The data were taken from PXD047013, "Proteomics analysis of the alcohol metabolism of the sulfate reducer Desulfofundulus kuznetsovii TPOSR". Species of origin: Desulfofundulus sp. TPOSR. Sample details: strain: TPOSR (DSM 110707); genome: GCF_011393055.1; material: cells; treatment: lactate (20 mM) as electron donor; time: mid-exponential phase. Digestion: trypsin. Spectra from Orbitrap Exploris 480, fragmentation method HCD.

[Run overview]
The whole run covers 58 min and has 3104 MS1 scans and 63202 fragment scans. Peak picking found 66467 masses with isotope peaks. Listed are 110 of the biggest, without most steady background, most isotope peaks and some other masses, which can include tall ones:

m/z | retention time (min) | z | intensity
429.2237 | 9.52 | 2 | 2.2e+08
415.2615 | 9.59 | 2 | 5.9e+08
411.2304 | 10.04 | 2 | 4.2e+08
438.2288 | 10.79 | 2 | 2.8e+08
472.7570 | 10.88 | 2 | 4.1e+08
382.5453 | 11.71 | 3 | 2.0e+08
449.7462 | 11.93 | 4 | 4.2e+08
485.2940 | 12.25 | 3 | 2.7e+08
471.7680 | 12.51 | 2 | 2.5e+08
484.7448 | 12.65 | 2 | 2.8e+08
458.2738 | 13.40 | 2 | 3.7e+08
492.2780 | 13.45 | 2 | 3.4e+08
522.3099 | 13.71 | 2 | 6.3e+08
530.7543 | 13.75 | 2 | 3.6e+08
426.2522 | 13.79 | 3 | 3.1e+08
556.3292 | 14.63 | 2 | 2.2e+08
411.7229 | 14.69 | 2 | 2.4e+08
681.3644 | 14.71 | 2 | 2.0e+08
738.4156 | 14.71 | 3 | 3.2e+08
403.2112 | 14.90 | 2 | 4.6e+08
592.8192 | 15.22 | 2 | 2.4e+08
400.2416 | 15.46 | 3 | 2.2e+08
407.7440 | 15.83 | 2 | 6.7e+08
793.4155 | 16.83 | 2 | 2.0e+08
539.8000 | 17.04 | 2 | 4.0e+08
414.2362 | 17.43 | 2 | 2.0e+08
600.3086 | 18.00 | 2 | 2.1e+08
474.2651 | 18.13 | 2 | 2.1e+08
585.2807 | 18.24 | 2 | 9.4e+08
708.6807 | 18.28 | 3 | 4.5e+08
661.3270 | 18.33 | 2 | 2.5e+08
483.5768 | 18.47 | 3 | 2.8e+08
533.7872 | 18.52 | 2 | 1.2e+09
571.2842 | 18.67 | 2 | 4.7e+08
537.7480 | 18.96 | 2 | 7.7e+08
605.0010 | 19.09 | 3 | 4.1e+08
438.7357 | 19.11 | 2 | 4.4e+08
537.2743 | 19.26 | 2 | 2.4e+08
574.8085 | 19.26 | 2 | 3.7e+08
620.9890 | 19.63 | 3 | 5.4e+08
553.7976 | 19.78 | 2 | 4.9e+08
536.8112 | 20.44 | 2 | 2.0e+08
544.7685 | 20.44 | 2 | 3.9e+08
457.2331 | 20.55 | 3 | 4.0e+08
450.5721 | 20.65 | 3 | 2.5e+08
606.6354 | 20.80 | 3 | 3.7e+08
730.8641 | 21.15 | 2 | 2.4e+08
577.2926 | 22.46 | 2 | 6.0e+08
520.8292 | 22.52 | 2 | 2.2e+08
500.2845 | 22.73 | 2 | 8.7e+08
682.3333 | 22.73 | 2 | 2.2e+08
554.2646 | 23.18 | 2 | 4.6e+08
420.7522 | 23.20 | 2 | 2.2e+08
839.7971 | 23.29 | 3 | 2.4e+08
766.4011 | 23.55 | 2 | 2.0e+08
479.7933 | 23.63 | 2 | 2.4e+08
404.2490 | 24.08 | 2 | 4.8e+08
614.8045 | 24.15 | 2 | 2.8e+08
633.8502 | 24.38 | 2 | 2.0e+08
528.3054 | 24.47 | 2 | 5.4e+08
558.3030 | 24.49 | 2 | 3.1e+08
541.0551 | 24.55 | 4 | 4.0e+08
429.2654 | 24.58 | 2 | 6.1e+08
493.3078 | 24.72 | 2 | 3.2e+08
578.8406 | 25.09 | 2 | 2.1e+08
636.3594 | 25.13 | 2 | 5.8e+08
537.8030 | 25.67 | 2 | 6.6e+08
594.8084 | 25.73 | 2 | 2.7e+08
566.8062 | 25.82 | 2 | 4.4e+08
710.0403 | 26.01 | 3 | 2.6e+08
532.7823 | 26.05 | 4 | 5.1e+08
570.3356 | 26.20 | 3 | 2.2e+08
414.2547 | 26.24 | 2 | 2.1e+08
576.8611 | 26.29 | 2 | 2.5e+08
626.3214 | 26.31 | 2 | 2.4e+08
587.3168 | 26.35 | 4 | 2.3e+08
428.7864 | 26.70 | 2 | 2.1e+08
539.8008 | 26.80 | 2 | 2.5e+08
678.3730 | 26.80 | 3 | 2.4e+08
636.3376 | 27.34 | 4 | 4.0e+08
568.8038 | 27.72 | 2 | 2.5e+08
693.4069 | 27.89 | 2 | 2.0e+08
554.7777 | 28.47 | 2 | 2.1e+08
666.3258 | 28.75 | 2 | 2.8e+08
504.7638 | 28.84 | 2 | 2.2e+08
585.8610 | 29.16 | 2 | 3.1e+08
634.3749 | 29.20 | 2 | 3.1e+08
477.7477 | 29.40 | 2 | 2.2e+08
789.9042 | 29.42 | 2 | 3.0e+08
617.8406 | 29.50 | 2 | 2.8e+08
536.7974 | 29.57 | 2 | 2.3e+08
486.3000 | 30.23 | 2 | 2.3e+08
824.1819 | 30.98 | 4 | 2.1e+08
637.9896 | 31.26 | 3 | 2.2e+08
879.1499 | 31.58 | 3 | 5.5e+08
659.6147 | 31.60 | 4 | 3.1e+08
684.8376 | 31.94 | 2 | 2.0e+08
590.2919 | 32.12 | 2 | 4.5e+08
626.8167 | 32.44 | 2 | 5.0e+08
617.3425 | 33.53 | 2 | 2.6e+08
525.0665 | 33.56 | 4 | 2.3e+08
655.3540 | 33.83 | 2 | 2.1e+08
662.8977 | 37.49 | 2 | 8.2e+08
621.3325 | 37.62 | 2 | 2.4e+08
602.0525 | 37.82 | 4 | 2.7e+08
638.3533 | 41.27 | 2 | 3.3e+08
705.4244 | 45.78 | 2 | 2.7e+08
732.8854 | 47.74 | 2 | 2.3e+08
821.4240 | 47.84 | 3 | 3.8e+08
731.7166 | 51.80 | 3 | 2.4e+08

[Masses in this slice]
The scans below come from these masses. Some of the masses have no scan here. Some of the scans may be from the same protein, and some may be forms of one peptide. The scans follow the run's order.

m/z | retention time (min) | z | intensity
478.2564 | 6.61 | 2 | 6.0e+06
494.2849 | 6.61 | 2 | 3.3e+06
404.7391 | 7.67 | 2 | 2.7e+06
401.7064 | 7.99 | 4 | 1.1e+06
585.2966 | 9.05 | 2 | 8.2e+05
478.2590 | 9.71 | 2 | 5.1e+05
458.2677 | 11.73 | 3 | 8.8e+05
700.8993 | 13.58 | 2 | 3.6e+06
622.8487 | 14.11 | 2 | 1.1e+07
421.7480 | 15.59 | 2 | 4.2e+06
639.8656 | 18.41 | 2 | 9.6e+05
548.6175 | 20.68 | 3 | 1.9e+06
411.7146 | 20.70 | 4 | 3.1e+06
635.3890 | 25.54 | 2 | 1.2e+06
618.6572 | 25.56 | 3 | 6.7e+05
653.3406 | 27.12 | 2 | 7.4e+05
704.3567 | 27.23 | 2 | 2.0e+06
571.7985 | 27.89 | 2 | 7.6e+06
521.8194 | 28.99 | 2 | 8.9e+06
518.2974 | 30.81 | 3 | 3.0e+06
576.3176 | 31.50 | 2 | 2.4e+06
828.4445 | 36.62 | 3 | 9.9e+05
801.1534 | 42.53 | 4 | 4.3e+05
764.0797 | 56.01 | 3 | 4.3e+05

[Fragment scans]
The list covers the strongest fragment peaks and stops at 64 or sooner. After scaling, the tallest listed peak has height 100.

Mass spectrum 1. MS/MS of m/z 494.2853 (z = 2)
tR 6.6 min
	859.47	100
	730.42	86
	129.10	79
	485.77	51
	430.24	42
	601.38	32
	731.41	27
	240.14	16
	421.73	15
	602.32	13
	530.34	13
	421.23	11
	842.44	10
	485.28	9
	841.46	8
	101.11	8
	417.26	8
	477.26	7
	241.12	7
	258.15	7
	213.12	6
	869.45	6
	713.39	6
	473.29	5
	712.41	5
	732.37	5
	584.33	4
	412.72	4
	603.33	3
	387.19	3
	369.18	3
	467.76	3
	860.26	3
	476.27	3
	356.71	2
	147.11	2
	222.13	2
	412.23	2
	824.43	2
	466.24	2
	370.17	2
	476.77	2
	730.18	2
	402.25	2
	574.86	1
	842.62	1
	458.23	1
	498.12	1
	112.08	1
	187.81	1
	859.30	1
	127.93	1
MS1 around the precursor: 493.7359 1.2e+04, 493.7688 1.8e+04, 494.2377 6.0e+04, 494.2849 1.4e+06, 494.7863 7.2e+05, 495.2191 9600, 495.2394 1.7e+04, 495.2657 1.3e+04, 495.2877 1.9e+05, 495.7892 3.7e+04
Assigned peaks: 101.11 a1; 129.10 y1-H2O; 147.11 y1; 240.14 b2-H2O; 241.12 b2-NH3; 258.15 b2; 356.71 y6-H2O^2; 369.18 b3-H2O; 370.17 b3-NH3; 387.19 b3; 412.23 b7-H2O^2; 412.72 b7-NH3^2; 417.26 y3; 421.23 b7^2; 421.73 y7-NH3^2; 430.24 y7^2; 458.23 b4; 485.28 precursor-H2O^2; 485.77 precursor-NH3^2; 530.34 y4; 601.38 y5; 712.41 y6-H2O; 713.39 y6-NH3; 730.42 y6; 824.43 b7-NH3; 841.46 b7; 842.44 y7-NH3; 859.47 y7
Putative IDs:
1. KEEALNRK - 0.99

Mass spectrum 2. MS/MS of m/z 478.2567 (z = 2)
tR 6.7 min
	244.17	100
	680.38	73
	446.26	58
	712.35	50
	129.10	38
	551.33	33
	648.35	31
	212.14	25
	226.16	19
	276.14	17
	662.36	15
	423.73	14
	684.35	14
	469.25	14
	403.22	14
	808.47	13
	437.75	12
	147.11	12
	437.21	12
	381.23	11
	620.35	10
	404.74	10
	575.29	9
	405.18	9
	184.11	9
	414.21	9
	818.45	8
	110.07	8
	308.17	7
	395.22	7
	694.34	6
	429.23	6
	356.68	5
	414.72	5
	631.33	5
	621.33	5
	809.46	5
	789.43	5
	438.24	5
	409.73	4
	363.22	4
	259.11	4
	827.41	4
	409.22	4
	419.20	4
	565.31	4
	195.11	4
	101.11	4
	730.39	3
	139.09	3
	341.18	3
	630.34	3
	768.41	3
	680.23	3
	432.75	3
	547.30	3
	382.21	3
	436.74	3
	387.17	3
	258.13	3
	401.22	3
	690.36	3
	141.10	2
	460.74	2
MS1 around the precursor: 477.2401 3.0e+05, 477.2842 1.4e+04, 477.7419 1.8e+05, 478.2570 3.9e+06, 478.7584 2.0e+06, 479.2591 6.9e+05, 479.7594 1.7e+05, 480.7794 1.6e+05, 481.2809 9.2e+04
Assigned peaks: 101.11 Imm-K; 110.07 Imm-H; 129.10 y1-H2O; 147.11 y1; 212.14 b2-CH4SO; 226.16 y2-H2O; 244.17 y2; 258.13 b2-H2O; 259.11 b2-NH3; 276.14 b2; 308.17 GIH internal; 341.18 b3-CH4SO; 356.68 b6^2; 363.22 y3-H2O; 381.23 y3; 387.17 b3-H2O; 404.74 y7^2; 405.18 b3; 446.26 precursor-CH4SO^2; 469.25 precursor-H2O^2; 551.33 y5; 575.29 b5; 648.35 b6-CH4SO; 662.36 y6-H2O; 680.38 y6; 684.35 a6; 694.34 b6-H2O; 712.35 b6; 808.47 y7
Putative IDs:
1. M(+15.99)KEGIHPK - 0.99

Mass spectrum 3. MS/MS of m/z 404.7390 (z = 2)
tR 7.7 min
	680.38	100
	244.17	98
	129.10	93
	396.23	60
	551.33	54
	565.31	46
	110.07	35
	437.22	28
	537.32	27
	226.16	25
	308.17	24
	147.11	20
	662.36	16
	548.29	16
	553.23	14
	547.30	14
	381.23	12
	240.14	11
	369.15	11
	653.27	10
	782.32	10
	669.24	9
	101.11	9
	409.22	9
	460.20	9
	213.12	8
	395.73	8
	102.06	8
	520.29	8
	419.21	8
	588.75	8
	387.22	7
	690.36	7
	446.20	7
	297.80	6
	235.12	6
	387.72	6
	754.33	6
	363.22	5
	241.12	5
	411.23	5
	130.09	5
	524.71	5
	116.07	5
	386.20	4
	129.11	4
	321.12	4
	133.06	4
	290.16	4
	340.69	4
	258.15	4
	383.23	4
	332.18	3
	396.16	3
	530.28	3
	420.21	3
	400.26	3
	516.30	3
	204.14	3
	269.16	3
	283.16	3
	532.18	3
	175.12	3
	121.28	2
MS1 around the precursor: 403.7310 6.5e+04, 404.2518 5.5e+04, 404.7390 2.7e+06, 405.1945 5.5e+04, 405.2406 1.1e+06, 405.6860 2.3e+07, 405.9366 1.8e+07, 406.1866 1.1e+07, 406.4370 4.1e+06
Relative to scan 2, this peptide measures about 147.04 Da lighter. Recurring here: scan 2's y1, y2, y3, y5 and y6. Moved by the same mass, divided by the ion's charge: scan 2's b3 to 258.15 (b2 here), b6 to 565.31 (b5 here), b6^2 to 283.16 (b5^2 here).
Assigned peaks: 101.11 a1; 102.06 Imm-E; 110.07 Imm-H; 129.10 y1-H2O; 130.09 y1-NH3; 147.11 y1; 226.16 y2-H2O; 235.12 HP internal; 240.14 b2-H2O; 241.12 b2-NH3; 244.17 y2; 258.15 b2; 283.16 b5^2; 308.17 GIH internal; 340.69 y6^2; 363.22 y3-H2O; 381.23 y3; 395.73 precursor-H2O^2; 396.23 precursor-NH3^2; 411.23 b4-NH3; 437.22 EGIH internal; 537.32 a5; 547.30 b5-H2O; 548.29 b5-NH3; 551.33 y5; 565.31 b5; 662.36 b6; 680.38 y6
Putative IDs:
1. KEGIHPK - 0.99

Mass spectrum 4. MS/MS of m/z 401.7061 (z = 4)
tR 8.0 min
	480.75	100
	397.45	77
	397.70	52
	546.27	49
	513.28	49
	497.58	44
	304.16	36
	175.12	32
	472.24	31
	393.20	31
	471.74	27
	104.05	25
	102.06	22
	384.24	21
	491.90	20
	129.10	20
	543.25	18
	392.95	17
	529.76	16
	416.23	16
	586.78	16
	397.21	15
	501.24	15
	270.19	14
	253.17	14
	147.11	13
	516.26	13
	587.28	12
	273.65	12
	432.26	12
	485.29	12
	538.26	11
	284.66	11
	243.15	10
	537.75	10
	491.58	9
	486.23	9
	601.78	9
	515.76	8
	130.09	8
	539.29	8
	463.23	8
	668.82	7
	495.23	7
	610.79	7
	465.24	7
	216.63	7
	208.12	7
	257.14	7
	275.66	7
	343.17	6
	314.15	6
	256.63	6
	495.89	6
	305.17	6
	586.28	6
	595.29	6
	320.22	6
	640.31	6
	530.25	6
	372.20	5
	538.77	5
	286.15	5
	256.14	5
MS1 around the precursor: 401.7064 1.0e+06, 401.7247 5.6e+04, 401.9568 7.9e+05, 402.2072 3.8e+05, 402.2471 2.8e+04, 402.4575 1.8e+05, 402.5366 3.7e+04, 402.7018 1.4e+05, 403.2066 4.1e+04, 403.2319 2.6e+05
Assigned peaks: 102.06 Imm-E; 104.05 Imm-M; 175.12 y1; 208.12 y3-NH3^2; 216.63 y3^2; 243.15 NK internal; 253.17 b2-NH3; 257.14 b4^2; 270.19 b2; 273.65 y4^2; 286.15 y2-H2O; 304.16 y2; 314.15 b5-NH3^2; 384.24 b3; 397.21 precursor-H2O^4; 397.45 precursor-NH3^4; 397.70 precursor-NH3^4+i; 416.23 y6^2; 432.26 y3; 465.24 b7^2; 471.74 y7-H2O^2; 472.24 y7-NH3^2; 480.75 y7^2; 485.29 a4; 497.58 y11^3; 501.24 ENKE internal; 513.28 b4; 529.76 b8^2; 537.75 y8-NH3^2; 546.27 y8^2; 586.78 b9^2; 601.78 y9-H2O^2; 610.79 y9^2
Putative IDs:
1. LRNEMERENKER - 0.99

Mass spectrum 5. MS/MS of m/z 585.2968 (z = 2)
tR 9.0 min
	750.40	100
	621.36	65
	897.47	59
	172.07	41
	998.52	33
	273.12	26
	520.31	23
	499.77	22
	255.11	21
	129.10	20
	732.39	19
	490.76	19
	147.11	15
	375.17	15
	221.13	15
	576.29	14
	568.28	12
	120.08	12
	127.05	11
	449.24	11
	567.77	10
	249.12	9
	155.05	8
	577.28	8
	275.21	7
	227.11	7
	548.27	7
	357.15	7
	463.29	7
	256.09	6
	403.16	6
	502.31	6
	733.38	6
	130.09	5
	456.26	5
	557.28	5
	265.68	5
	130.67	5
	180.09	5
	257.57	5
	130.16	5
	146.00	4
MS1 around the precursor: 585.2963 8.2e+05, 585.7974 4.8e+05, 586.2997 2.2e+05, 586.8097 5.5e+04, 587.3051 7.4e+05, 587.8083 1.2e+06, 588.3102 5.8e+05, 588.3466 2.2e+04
Assigned peaks: 120.08 Imm-F; 129.10 y1-H2O; 130.09 y1-NH3; 147.11 y1; 155.05 b2-NH3; 172.07 b2; 221.13 TF-CO internal; 249.12 TF internal; 255.11 b3-H2O; 256.09 b3-NH3; 273.12 b3; 275.21 y2; 403.16 b4-NH3; 449.24 y8^2; 463.29 y4; 490.76 y9-H2O^2; 499.77 y9^2; 520.31 y5; 548.27 y10-NH3^2; 576.29 precursor-H2O^2; 621.36 y6; 732.39 y7-H2O; 750.40 y7; 897.47 y8; 998.52 y9
Putative IDs:
1. GNTFETGSTKK - 0.99

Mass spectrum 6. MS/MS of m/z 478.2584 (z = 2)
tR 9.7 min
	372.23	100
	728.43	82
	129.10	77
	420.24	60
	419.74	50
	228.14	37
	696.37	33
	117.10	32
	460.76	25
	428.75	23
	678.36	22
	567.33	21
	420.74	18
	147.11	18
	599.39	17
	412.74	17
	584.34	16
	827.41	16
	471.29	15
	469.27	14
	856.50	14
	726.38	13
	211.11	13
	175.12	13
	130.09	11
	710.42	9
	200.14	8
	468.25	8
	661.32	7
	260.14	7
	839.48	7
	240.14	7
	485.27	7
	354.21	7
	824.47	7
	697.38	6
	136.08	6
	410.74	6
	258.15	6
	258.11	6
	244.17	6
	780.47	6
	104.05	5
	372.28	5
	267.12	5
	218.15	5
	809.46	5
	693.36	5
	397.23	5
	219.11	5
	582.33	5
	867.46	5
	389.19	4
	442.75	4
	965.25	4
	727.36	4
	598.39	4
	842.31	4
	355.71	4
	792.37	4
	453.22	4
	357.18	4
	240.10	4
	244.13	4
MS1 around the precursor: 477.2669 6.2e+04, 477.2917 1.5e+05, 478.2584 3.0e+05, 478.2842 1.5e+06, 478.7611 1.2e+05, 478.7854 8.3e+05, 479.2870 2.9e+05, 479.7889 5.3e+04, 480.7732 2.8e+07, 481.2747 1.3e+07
Assigned peaks: 104.05 Imm-M; 129.10 y1-H2O; 130.09 y1-NH3; 147.11 y1; 244.17 y2; 260.14 b2; 389.19 b3; 397.23 y3; 412.74 y7^2; 567.33 y5; 678.36 y6-H2O; 696.37 y6; 792.37 b7-NH3; 824.47 y7
Putative IDs:
1. MKEGIH(+15.99)PK - 0.75
2. something else - 0.25

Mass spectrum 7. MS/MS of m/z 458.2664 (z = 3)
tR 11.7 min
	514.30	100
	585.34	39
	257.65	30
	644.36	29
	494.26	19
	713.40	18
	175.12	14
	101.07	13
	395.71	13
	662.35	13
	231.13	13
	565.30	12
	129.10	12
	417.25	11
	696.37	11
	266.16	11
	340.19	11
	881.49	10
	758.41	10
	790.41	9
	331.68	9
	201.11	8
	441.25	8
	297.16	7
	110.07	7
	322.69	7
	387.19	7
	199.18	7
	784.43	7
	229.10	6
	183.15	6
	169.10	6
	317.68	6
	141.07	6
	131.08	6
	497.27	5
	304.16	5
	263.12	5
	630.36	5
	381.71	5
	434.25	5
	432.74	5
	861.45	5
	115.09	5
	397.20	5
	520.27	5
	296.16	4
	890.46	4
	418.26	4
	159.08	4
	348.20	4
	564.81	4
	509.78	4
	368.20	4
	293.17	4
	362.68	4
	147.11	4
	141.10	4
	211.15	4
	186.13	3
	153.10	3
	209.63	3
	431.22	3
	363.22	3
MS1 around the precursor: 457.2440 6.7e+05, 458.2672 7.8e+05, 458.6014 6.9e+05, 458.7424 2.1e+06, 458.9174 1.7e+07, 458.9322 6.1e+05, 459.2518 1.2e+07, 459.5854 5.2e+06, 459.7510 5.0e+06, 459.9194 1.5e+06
Assigned peaks: 101.07 Imm-Q; 129.10 y1-H2O; 147.11 y1; 199.18 a2; 257.65 y4-NH3^2; 266.16 y4^2; 340.19 y8^3; 509.78 y8^2; 514.30 y4-NH3; 564.81 y9-H2O^2; 565.30 y9-NH3^2; 630.36 y10^2; 890.46 y7
Putative IDs:
1. LLQKEETLDRK - 0.95

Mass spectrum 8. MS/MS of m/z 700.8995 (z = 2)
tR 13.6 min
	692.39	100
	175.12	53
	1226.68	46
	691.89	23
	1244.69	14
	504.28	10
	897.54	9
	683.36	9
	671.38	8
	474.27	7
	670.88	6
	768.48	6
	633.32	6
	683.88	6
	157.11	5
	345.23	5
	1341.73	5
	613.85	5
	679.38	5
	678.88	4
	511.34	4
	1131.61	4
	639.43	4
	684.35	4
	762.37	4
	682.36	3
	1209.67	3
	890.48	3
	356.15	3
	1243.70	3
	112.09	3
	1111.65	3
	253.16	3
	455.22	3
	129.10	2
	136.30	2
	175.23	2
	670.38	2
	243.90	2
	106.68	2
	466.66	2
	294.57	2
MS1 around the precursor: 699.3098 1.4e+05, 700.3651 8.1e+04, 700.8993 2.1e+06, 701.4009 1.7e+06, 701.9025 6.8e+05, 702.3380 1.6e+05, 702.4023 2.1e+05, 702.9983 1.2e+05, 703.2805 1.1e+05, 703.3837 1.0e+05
Assigned peaks: 112.09 Imm-R-NH3; 157.11 y1-H2O; 175.12 y1; 253.16 b2-NH3; 504.28 y4; 511.34 b4; 613.85 b10^2; 633.32 y5; 639.43 b5; 691.89 precursor-H2O^2; 692.39 precursor-NH3^2; 762.37 y6; 768.48 b6; 1111.65 b9; 1131.61 y9; 1226.68 b10; 1244.69 y10
Putative IDs:
1. RLLQKEETLDR - 0.99

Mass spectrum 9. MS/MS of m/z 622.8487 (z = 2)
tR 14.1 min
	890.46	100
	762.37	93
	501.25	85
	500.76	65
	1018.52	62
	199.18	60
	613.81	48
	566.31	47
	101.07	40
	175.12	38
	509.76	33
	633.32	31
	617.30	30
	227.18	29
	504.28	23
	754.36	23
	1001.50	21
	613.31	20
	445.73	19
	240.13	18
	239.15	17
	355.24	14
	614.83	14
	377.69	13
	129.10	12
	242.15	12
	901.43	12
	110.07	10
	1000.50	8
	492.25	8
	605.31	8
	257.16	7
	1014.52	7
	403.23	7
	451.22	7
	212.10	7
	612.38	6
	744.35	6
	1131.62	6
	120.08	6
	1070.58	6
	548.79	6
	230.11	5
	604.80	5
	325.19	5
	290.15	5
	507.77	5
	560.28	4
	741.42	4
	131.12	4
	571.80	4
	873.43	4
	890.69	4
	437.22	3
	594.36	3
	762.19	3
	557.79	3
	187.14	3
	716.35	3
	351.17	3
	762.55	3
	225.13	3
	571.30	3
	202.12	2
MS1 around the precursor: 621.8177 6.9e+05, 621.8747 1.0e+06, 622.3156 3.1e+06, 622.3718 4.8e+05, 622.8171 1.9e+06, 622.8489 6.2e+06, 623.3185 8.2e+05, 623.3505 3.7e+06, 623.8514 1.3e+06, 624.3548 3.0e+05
Compared with scan 7, the neutral mass is about 128.09 Da lighter. Moved by the same mass, divided by the ion's charge: that scan's y7 to 762.37 (y6 here), y8^2 to 445.73 (y7^2 here), y10^2 to 566.31 (y9^2 here).
Assigned peaks: 101.07 Imm-Q; 175.12 y1; 199.18 a2; 227.18 b2; 242.15 LQ internal; 257.16 QK internal; 290.15 y2; 355.24 b3; 403.23 y3; 437.22 y7-NH3^2; 445.73 y7^2; 500.76 y8-H2O^2; 501.25 y8-NH3^2; 504.28 y4; 509.76 y8^2; 557.79 y9-NH3^2; 566.31 y9^2; 594.36 b5-H2O; 612.38 b5; 633.32 y5; 741.42 b6; 744.35 y6-H2O; 762.37 y6; 873.43 y7-NH3; 890.46 y7; 1000.50 y8-H2O; 1001.50 y8-NH3; 1018.52 y8; 1070.58 b9
Putative IDs:
1. LLQKEETLDR - 0.99
Probably mixed in: QTLFHGGAQER/2 at m/z 622.31, with 230.11 b2; 560.28 y5; 617.30 y6; 754.36 y7; 901.43 y8; 1014.52 y9

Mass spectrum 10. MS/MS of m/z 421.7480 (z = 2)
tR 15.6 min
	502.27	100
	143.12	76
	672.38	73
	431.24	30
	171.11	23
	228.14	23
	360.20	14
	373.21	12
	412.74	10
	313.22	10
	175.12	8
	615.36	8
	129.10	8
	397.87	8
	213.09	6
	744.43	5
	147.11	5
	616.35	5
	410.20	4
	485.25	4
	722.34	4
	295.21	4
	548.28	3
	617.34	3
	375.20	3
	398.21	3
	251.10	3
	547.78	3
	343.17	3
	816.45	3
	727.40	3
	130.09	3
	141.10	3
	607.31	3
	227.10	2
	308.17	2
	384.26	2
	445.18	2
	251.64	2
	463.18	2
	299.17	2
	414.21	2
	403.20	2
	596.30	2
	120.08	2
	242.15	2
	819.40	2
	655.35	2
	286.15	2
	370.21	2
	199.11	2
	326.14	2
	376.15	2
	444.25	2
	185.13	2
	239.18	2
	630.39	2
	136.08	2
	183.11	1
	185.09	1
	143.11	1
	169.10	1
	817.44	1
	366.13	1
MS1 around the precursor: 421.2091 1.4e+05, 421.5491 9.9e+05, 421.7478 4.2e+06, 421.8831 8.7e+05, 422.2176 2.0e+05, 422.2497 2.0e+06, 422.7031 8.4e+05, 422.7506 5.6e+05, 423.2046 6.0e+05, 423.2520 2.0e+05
Assigned peaks: 143.12 a2; 171.11 b2; 175.12 y1; 185.13 IA internal; 228.14 b3; 242.15 GIA internal; 251.64 y5^2; 286.15 y2-NH3; 343.17 y3-NH3; 360.20 y3; 412.74 precursor-H2O^2; 414.21 y4-NH3; 431.24 y4; 485.25 y5-NH3; 502.27 y5; 615.36 y6; 655.35 y7-NH3; 672.38 y7
Putative IDs:
1. GLGIAAGQR - 0.99

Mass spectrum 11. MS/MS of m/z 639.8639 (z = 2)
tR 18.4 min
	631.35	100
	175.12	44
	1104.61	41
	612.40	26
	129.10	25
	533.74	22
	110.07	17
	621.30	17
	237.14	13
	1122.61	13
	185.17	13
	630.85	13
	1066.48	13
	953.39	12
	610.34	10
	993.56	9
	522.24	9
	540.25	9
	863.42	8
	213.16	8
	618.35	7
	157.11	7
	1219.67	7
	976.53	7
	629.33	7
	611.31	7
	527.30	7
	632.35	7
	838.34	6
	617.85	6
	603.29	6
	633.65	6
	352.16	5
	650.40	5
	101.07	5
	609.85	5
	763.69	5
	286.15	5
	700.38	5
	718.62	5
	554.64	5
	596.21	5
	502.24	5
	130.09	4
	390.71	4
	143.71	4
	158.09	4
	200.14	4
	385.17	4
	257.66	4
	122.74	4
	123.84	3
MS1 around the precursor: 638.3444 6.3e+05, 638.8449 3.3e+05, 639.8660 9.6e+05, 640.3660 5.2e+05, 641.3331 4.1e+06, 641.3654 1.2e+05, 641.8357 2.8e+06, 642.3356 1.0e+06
Assigned peaks: 157.11 y1-H2O; 158.09 y1-NH3; 175.12 y1; 286.15 b2; 611.31 b5-H2O; 629.33 b5; 630.85 precursor-H2O^2; 631.35 precursor-NH3^2; 650.40 y5; 863.42 b7; 976.53 b8; 993.56 y8; 1104.61 b9; 1122.61 y9
Putative IDs:
1. RETLEAYIKR - 0.99

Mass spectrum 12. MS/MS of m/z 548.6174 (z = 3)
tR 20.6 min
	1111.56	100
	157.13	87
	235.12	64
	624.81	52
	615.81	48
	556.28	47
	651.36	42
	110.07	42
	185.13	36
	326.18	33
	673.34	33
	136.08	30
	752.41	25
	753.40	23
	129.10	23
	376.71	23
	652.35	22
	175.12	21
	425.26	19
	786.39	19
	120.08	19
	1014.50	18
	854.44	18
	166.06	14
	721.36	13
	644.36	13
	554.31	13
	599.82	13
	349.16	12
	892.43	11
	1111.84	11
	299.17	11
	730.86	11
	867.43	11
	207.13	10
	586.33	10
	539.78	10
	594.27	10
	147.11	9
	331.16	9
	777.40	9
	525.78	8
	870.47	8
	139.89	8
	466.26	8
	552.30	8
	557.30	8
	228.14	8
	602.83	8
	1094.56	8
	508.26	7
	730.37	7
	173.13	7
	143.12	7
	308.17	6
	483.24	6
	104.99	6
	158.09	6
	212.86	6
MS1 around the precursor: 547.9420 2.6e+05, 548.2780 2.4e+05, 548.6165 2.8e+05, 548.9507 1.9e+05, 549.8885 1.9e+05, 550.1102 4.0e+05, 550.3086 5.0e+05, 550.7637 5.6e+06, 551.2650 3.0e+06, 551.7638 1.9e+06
Assigned peaks: 110.07 Imm-H; 120.08 Imm-F; 157.13 a2; 158.09 y1-NH3; 175.12 y1; 185.13 b2; 207.13 PH-CO internal; 228.14 LN internal; 235.12 PH internal; 299.17 b3; 326.18 y5^2; 349.16 NPH internal; 376.71 y6^2; 425.26 y3; 554.31 y4; 556.28 y9^2; 594.27 PHPFD internal; 615.81 y10-H2O^2; 624.81 y10^2; 651.36 y5; 673.34 y11^2; 721.36 y12-H2O^2; 730.37 y12^2; 730.86 y12^2+i; 752.41 y6; 777.40 b7; 867.43 y7; 892.43 b8; 1014.50 y8; 1111.56 y9
Putative IDs:
1. ALNPHPFDTPEHLR - 0.99

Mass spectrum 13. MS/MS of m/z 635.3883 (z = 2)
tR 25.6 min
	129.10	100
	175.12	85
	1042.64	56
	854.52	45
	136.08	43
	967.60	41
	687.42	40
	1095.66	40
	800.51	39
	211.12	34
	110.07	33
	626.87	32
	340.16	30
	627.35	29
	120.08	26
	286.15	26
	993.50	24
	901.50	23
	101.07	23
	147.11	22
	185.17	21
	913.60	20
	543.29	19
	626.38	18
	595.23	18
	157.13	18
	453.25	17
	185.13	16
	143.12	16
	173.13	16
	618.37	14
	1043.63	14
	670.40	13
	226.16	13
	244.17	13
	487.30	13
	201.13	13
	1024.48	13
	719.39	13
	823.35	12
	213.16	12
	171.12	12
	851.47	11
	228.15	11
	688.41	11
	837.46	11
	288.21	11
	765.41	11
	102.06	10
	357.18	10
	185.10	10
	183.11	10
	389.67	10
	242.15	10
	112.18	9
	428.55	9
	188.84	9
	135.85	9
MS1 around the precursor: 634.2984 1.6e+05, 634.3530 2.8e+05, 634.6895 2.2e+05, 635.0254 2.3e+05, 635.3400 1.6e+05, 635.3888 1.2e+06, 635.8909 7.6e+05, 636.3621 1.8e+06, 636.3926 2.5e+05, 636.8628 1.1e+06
Assigned peaks: 101.07 Imm-Q; 102.06 Imm-E; 157.13 LA-CO internal; 173.13 IS-CO internal; 175.12 y1; 183.11 IS-H2O internal; 185.13 LA internal; 201.13 IS internal; 211.12 b2-NH3; 228.15 b2; 242.15 IQ internal; 286.15 y2-NH3; 340.16 b3-NH3; 357.18 b3; 453.25 b4-NH3; 487.30 y4; 626.38 precursor-H2O^2; 626.87 precursor-NH3^2; 670.40 b6; 687.42 y6; 800.51 y7; 854.52 b8; 913.60 y8; 967.60 b9; 1042.64 y9; 1095.66 b10
Putative IDs:
1. AREIISLAIQR - 0.99

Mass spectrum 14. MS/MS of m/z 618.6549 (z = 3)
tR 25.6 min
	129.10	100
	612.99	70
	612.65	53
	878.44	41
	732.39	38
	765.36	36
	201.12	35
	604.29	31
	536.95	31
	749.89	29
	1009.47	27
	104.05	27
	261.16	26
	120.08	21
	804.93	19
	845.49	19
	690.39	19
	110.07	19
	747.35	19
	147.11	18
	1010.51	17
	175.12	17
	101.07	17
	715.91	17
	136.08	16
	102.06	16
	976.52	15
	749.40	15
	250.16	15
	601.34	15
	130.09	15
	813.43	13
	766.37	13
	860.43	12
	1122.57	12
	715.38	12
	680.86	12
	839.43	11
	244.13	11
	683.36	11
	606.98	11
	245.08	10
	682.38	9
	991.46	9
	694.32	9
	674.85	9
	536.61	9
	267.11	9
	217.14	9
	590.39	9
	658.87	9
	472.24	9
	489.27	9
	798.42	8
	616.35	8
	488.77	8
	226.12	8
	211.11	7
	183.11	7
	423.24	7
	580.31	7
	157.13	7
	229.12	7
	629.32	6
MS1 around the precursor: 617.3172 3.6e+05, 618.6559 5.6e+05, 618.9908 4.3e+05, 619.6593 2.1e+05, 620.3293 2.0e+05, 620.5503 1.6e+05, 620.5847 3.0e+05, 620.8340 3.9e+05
Assigned peaks: 101.07 Imm-Q; 102.06 a1; 104.05 Imm-M; 110.07 Imm-H; 129.10 y1-H2O; 130.09 y1-NH3; 147.11 y1; 201.12 a2; 211.11 b2-H2O; 229.12 b2; 244.13 y2-NH3; 261.16 y2; 267.11 HE internal; 423.24 y7^2; 472.24 y4-NH3; 488.77 y8^2; 489.27 y4; 604.29 y5; 612.65 precursor-H2O^3; 612.99 precursor-NH3^3; 616.35 y11^2; 674.85 b12-NH3^2; 680.86 y12^2; 683.36 b12^2; 694.32 b6; 732.39 y6; 747.35 b7-H2O; 749.40 y13^2; 765.36 b7; 804.93 y14-NH3^2; 813.43 y14^2; 845.49 y7; 860.43 b8-H2O; 878.44 b8; 976.52 y8; 991.46 b9-H2O; 1009.47 b9; 1122.57 b10
Putative IDs:
1. EVQHEAALMIKDVENK - 0.99

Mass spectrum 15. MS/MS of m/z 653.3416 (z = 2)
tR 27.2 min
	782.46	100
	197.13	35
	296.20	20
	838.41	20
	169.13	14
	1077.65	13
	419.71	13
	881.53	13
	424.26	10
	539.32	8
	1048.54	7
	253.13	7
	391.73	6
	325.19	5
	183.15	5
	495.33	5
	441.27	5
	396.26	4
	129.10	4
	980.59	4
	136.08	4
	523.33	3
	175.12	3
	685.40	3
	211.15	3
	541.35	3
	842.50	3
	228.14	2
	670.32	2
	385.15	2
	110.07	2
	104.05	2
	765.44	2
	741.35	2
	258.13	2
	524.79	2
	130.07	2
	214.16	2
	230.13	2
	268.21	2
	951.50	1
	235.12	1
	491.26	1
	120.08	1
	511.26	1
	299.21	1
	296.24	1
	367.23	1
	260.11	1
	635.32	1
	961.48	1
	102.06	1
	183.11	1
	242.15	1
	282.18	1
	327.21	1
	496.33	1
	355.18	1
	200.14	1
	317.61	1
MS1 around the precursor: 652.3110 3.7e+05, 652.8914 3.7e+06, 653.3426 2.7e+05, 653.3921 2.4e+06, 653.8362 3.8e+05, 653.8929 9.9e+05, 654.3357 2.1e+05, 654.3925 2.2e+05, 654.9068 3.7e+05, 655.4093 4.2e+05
Assigned peaks: -
Putative IDs: unidentified
Some peaks fit a peptide that may have been co-isolated: AGVPVVPGSPGVLR/2 at m/z 652.89, with 175.12 y1; 228.14 b3; 325.19 b4; 424.26 b5; 523.33 b6; 541.35 y5; 685.40 y7; 782.46 y8; 881.53 y9; 980.59 y10; 1077.65 y11

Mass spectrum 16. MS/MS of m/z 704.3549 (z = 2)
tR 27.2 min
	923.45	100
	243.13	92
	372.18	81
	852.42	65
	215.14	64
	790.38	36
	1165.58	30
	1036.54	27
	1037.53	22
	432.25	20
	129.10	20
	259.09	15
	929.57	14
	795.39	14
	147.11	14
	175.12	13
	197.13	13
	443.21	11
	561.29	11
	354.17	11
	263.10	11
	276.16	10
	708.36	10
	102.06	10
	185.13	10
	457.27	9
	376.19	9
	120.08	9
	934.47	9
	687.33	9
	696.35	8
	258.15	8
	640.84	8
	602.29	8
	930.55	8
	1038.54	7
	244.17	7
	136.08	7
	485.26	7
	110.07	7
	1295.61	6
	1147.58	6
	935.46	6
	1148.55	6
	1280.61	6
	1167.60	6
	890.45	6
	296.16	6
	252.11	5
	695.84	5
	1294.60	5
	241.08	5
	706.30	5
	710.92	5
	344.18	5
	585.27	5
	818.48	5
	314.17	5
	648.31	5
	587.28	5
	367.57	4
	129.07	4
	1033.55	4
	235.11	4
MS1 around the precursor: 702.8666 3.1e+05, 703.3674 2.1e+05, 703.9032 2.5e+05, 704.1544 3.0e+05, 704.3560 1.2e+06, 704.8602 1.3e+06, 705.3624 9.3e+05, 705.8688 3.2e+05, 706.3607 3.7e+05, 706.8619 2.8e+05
Assigned peaks: 102.06 Imm-E; 120.08 Imm-F; 129.07 AG internal; 129.10 y1-H2O; 147.11 y1; 185.13 IA internal; 215.14 a2; 241.08 EE-H2O internal; 243.13 b2; 258.15 y2-H2O; 259.09 EE internal; 276.16 y2; 296.16 EIA-H2O internal; 314.17 EIA internal; 344.18 a3; 354.17 b3-H2O; 372.18 b3; 432.25 y4; 443.21 EEIA internal; 457.27 a4; 485.26 b4; 561.29 y5; 695.84 precursor-NH3^2; 708.36 y6; 795.39 y7; 852.42 y8; 923.45 y9; 1036.54 y10; 1147.58 y11-H2O; 1148.55 y11-NH3; 1165.58 y11
Putative IDs:
1. LEEIAGSFEGVEK - 0.99

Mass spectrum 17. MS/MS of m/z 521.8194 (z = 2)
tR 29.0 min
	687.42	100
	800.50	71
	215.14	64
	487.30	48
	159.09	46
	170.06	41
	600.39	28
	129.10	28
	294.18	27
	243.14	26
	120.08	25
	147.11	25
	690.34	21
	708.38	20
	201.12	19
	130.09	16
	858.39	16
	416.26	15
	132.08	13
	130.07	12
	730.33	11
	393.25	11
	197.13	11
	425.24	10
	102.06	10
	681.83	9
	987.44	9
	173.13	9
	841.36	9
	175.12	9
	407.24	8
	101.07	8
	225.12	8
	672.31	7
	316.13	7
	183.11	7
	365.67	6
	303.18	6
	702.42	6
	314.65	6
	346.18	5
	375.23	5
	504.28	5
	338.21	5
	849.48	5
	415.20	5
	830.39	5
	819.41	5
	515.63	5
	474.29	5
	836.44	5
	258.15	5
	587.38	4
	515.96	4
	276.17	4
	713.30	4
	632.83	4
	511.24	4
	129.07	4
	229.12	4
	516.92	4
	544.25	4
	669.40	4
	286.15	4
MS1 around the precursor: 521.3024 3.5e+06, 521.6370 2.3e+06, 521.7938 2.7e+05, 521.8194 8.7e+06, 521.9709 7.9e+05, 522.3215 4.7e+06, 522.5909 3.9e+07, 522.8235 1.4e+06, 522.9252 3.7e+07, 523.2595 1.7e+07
Compared with scan 13, this peptide measures about 227.14 Da lighter. Shared peaks include that scan's y1, y4, y6 and y7.
Assigned peaks: 101.07 Imm-Q; 102.06 a1; 173.13 IS-CO internal; 175.12 y1; 183.11 IS-H2O internal; 201.12 IS internal; 215.14 a2; 225.12 b2-H2O; 243.14 b2; 286.15 y2-NH3; 303.18 y2; 338.21 b3-H2O; 416.26 y3; 425.24 b4-H2O; 487.30 y4; 600.39 y5; 669.40 y6-H2O; 687.42 y6; 800.50 y7
Putative IDs:
1. EIISLAIQR - 0.99
Probably mixed in: WDRNTGQWEVFK/3 at m/z 522.59, with 147.11 y1; 294.18 y2; 393.25 y3; 708.38 y5; 730.33 b6; 836.44 y6; 858.39 b7

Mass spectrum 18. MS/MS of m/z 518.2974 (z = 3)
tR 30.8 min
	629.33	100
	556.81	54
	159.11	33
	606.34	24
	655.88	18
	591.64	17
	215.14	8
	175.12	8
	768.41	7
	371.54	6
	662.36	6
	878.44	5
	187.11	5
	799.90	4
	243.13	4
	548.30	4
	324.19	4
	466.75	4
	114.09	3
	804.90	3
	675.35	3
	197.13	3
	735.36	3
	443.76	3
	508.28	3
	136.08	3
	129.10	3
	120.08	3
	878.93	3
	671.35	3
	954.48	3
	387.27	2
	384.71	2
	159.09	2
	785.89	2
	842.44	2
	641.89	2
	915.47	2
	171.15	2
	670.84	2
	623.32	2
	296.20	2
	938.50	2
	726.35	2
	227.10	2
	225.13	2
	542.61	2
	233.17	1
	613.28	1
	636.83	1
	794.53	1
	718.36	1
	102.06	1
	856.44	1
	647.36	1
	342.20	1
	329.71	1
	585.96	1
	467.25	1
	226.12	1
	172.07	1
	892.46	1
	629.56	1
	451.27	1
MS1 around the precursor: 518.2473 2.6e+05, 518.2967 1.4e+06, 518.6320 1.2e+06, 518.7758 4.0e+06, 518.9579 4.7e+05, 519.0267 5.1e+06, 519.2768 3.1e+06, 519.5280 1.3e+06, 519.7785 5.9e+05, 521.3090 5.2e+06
Assigned peaks: 102.06 a1; 175.12 y1; 215.14 a2; 225.13 b2-H2O; 243.13 b2; 296.20 VVP internal; 324.19 b3-H2O; 329.71 y5^2; 342.20 b3; 387.27 y3; 443.76 y7^2; 508.28 y8^2; 548.30 y9-NH3^2; 556.81 y9^2; 606.34 y10^2; 647.36 y11-NH3^2; 655.88 y11^2
Putative IDs:
1. ELVVPEVERDLVR - 0.99

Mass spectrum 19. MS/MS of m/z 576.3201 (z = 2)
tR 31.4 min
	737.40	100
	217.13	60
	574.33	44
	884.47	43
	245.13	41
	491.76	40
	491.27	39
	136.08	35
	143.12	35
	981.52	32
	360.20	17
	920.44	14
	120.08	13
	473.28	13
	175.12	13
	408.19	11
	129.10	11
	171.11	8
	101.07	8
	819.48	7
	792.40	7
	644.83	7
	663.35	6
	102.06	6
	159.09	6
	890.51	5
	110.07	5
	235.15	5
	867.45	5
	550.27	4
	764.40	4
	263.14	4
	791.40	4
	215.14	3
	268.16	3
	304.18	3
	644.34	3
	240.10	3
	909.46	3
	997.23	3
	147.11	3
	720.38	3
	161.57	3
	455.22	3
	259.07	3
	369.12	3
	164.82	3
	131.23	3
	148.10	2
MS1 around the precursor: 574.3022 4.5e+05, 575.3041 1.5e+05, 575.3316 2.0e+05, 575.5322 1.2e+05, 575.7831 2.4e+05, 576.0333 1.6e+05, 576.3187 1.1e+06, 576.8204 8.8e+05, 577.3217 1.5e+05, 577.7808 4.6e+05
Assigned peaks: 101.07 Imm-Q; 120.08 Imm-F; 136.08 Imm-Y; 143.12 a2; 171.11 b2; 175.12 y1; 215.14 TI internal; 217.13 PF-CO internal; 245.13 PF internal; 268.16 b3; 360.20 y3; 408.19 PFY internal; 473.28 y4; 491.27 y8^2; 491.76 y8^2+i; 574.33 y5; 720.38 y6-NH3; 737.40 y6; 867.45 y7-NH3; 884.47 y7; 981.52 y8
Putative IDs:
1. GIPFYTIGQR - 0.90

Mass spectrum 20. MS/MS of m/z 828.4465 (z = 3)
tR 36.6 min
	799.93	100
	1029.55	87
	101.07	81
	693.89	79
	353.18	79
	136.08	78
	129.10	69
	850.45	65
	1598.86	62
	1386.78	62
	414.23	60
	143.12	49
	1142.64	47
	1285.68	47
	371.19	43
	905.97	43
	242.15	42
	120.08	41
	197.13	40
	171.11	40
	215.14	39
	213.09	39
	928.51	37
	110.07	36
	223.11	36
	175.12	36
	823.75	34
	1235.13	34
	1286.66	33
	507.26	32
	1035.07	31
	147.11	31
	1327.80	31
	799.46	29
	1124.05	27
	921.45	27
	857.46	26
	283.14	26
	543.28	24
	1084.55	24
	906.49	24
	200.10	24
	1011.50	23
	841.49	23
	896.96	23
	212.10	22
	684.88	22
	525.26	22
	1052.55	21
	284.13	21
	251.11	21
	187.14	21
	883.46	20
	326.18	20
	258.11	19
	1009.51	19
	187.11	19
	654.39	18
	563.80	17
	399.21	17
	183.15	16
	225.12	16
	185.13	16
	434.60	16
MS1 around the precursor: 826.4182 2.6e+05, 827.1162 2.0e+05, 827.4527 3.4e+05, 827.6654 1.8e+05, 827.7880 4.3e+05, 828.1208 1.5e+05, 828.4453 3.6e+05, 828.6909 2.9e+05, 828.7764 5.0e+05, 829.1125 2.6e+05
Assigned peaks: 101.07 Imm-Q; 110.07 Imm-H; 120.08 Imm-F; 129.10 y1-H2O; 147.11 y1; 187.14 y3^2; 200.10 QA internal; 213.09 PD internal; 215.14 a2; 225.12 b2-H2O; 242.15 LQ internal; 353.18 b3-H2O; 371.19 b3; 414.23 LQAT internal; 543.28 b5; 684.88 y12-H2O^2; 693.89 y12^2; 799.46 y7; 799.93 y14^2; 850.45 y15^2; 905.97 y16-NH3^2; 928.51 y8; 1029.55 y9; 1142.64 y10; 1386.78 y12; 1598.86 y14
Putative IDs:
1. ELQATLQTPDPFLTETSTHLLK - 0.99

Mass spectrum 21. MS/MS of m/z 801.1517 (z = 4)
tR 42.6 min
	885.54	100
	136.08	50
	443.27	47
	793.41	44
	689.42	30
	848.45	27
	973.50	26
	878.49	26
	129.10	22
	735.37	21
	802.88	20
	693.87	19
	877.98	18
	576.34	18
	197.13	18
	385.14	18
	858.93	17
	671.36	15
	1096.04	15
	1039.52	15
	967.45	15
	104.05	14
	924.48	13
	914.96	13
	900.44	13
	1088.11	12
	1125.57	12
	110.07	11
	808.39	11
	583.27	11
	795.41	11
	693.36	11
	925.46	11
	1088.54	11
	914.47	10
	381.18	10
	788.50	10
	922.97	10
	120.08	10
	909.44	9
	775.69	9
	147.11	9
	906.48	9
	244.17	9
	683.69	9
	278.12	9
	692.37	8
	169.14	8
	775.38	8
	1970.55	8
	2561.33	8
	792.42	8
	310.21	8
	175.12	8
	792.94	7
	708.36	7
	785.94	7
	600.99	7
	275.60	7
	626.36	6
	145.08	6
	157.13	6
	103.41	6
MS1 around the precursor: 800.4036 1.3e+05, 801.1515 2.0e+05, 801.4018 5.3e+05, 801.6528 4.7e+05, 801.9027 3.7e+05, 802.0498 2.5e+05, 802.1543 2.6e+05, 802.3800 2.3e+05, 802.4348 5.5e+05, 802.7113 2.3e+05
Assigned peaks: 104.05 Imm-M; 110.07 Imm-H; 129.10 y1-H2O; 136.08 Imm-Y; 147.11 y1; 583.27 y5; 708.36 y24^4; 735.37 b6; 793.41 y7; 848.45 b7; 858.93 y15^2; 922.97 y16^2; 973.50 y17^2; 1096.04 y19^2; 1125.57 b9
Putative IDs:
1. KDQTYVLYNMTQEQLAHTLMPLGDYTK - 0.90

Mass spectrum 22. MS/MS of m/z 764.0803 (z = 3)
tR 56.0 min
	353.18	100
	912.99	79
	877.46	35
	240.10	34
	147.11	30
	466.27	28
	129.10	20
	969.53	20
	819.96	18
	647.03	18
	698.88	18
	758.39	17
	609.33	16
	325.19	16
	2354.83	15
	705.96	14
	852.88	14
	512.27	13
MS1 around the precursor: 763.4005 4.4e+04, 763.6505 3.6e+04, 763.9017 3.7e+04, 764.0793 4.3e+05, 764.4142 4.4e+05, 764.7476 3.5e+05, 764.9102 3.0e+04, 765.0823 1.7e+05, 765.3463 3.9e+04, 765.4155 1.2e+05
Assigned peaks: 129.10 y1-H2O; 147.11 y1; 240.10 b2; 325.19 a3; 353.18 b3; 466.27 b4; 609.33 b11-NH3^2; 877.46 y15^2; 912.99 y16^2; 969.53 y17^2
Putative IDs:
1. (-17.03)-QQLLAGIEK(+42.01)EVQHEAALM(+15.99)IK - 0.90

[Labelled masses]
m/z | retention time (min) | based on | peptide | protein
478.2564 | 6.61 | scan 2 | M(+15.99)KEGIHPK | rpmE
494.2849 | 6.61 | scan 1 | KEEALNRK | rny
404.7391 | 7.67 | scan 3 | KEGIHPK | rpmE
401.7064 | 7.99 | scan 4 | LRNEMERENKER | rny
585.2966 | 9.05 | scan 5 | GNTFETGSTKK | rpmE
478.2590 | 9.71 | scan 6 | MKEGIH(+15.99)PK (uncertain) | rpmE, if the peptide is right
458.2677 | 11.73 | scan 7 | LLQKEETLDRK | rny
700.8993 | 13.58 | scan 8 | RLLQKEETLDR | rny
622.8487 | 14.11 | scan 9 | LLQKEETLDR | rny
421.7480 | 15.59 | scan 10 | GLGIAAGQR | mnmA
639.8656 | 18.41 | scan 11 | RETLEAYIKR | rny
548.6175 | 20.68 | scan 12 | ALNPHPFDTPEHLR | C_GCAxxG_C_C family probable redox protein (A0A1M6KWE7)
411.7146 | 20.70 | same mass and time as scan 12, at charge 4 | ALNPHPFDTPEHLR | C_GCAxxG_C_C family probable redox protein (A0A1M6KWE7)
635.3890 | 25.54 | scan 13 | AREIISLAIQR | rny
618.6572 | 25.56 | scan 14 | EVQHEAALMIKDVENK | rny
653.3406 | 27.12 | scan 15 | unassigned | -
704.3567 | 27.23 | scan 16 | LEEIAGSFEGVEK | rny
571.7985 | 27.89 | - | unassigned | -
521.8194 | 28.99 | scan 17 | EIISLAIQR | rny
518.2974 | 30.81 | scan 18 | ELVVPEVERDLVR | C_GCAxxG_C_C family probable redox protein (A0A1M6KWE7)
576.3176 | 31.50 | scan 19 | GIPFYTIGQR | mnmA
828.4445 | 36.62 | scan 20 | ELQATLQTPDPFLTETSTHLLK | Heptaprenyl diphosphate synthase (A0A1M6L6U7)
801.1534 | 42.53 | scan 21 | KDQTYVLYNMTQEQLAHTLMPLGDYTK | mnmA
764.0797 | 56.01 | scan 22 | (-17.03)-QQLLAGIEK(+42.01)EVQHEAALM(+15.99)IK | rny

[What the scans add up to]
- Scans 1, 4, 7, 8, 9, 11, 13, 14, 16, 17 and 22: 11 peptides of Ribonuclease Y (rny, A0A1M6B8V6, Desulfofundulus thermosubterraneus). These scans cover residues 68-79, 89-100, 107-114, 149-173, 182-192, 427-436 and 440-452 of its 512 residues.
- Scans 2, 3 and 5: 3 peptides of Large ribosomal subunit protein bL31 (rpmE, A0A6N7ISL4, Desulfofundulus thermobenzoicus). These scans cover residues 1-8 and 19-29 of its 66 residues. Scan 6 may belong here too.
- Scans 10, 19 and 21: 3 peptides of tRNA-specific 2-thiouridylase MnmA (mnmA, A0A1M6IDB0, Desulfofundulus thermosubterraneus). These scans cover residues 152-178, 239-248 and 250-258 of its 373 residues.
- Scans 12 and 18: 2 peptides of C_GCAxxG_C_C family probable redox protein (SAMN02745219_02990, A0A1M6KWE7, Desulfofundulus thermosubterraneus). These scans cover residues 33-45 and 109-122 of its 145 residues.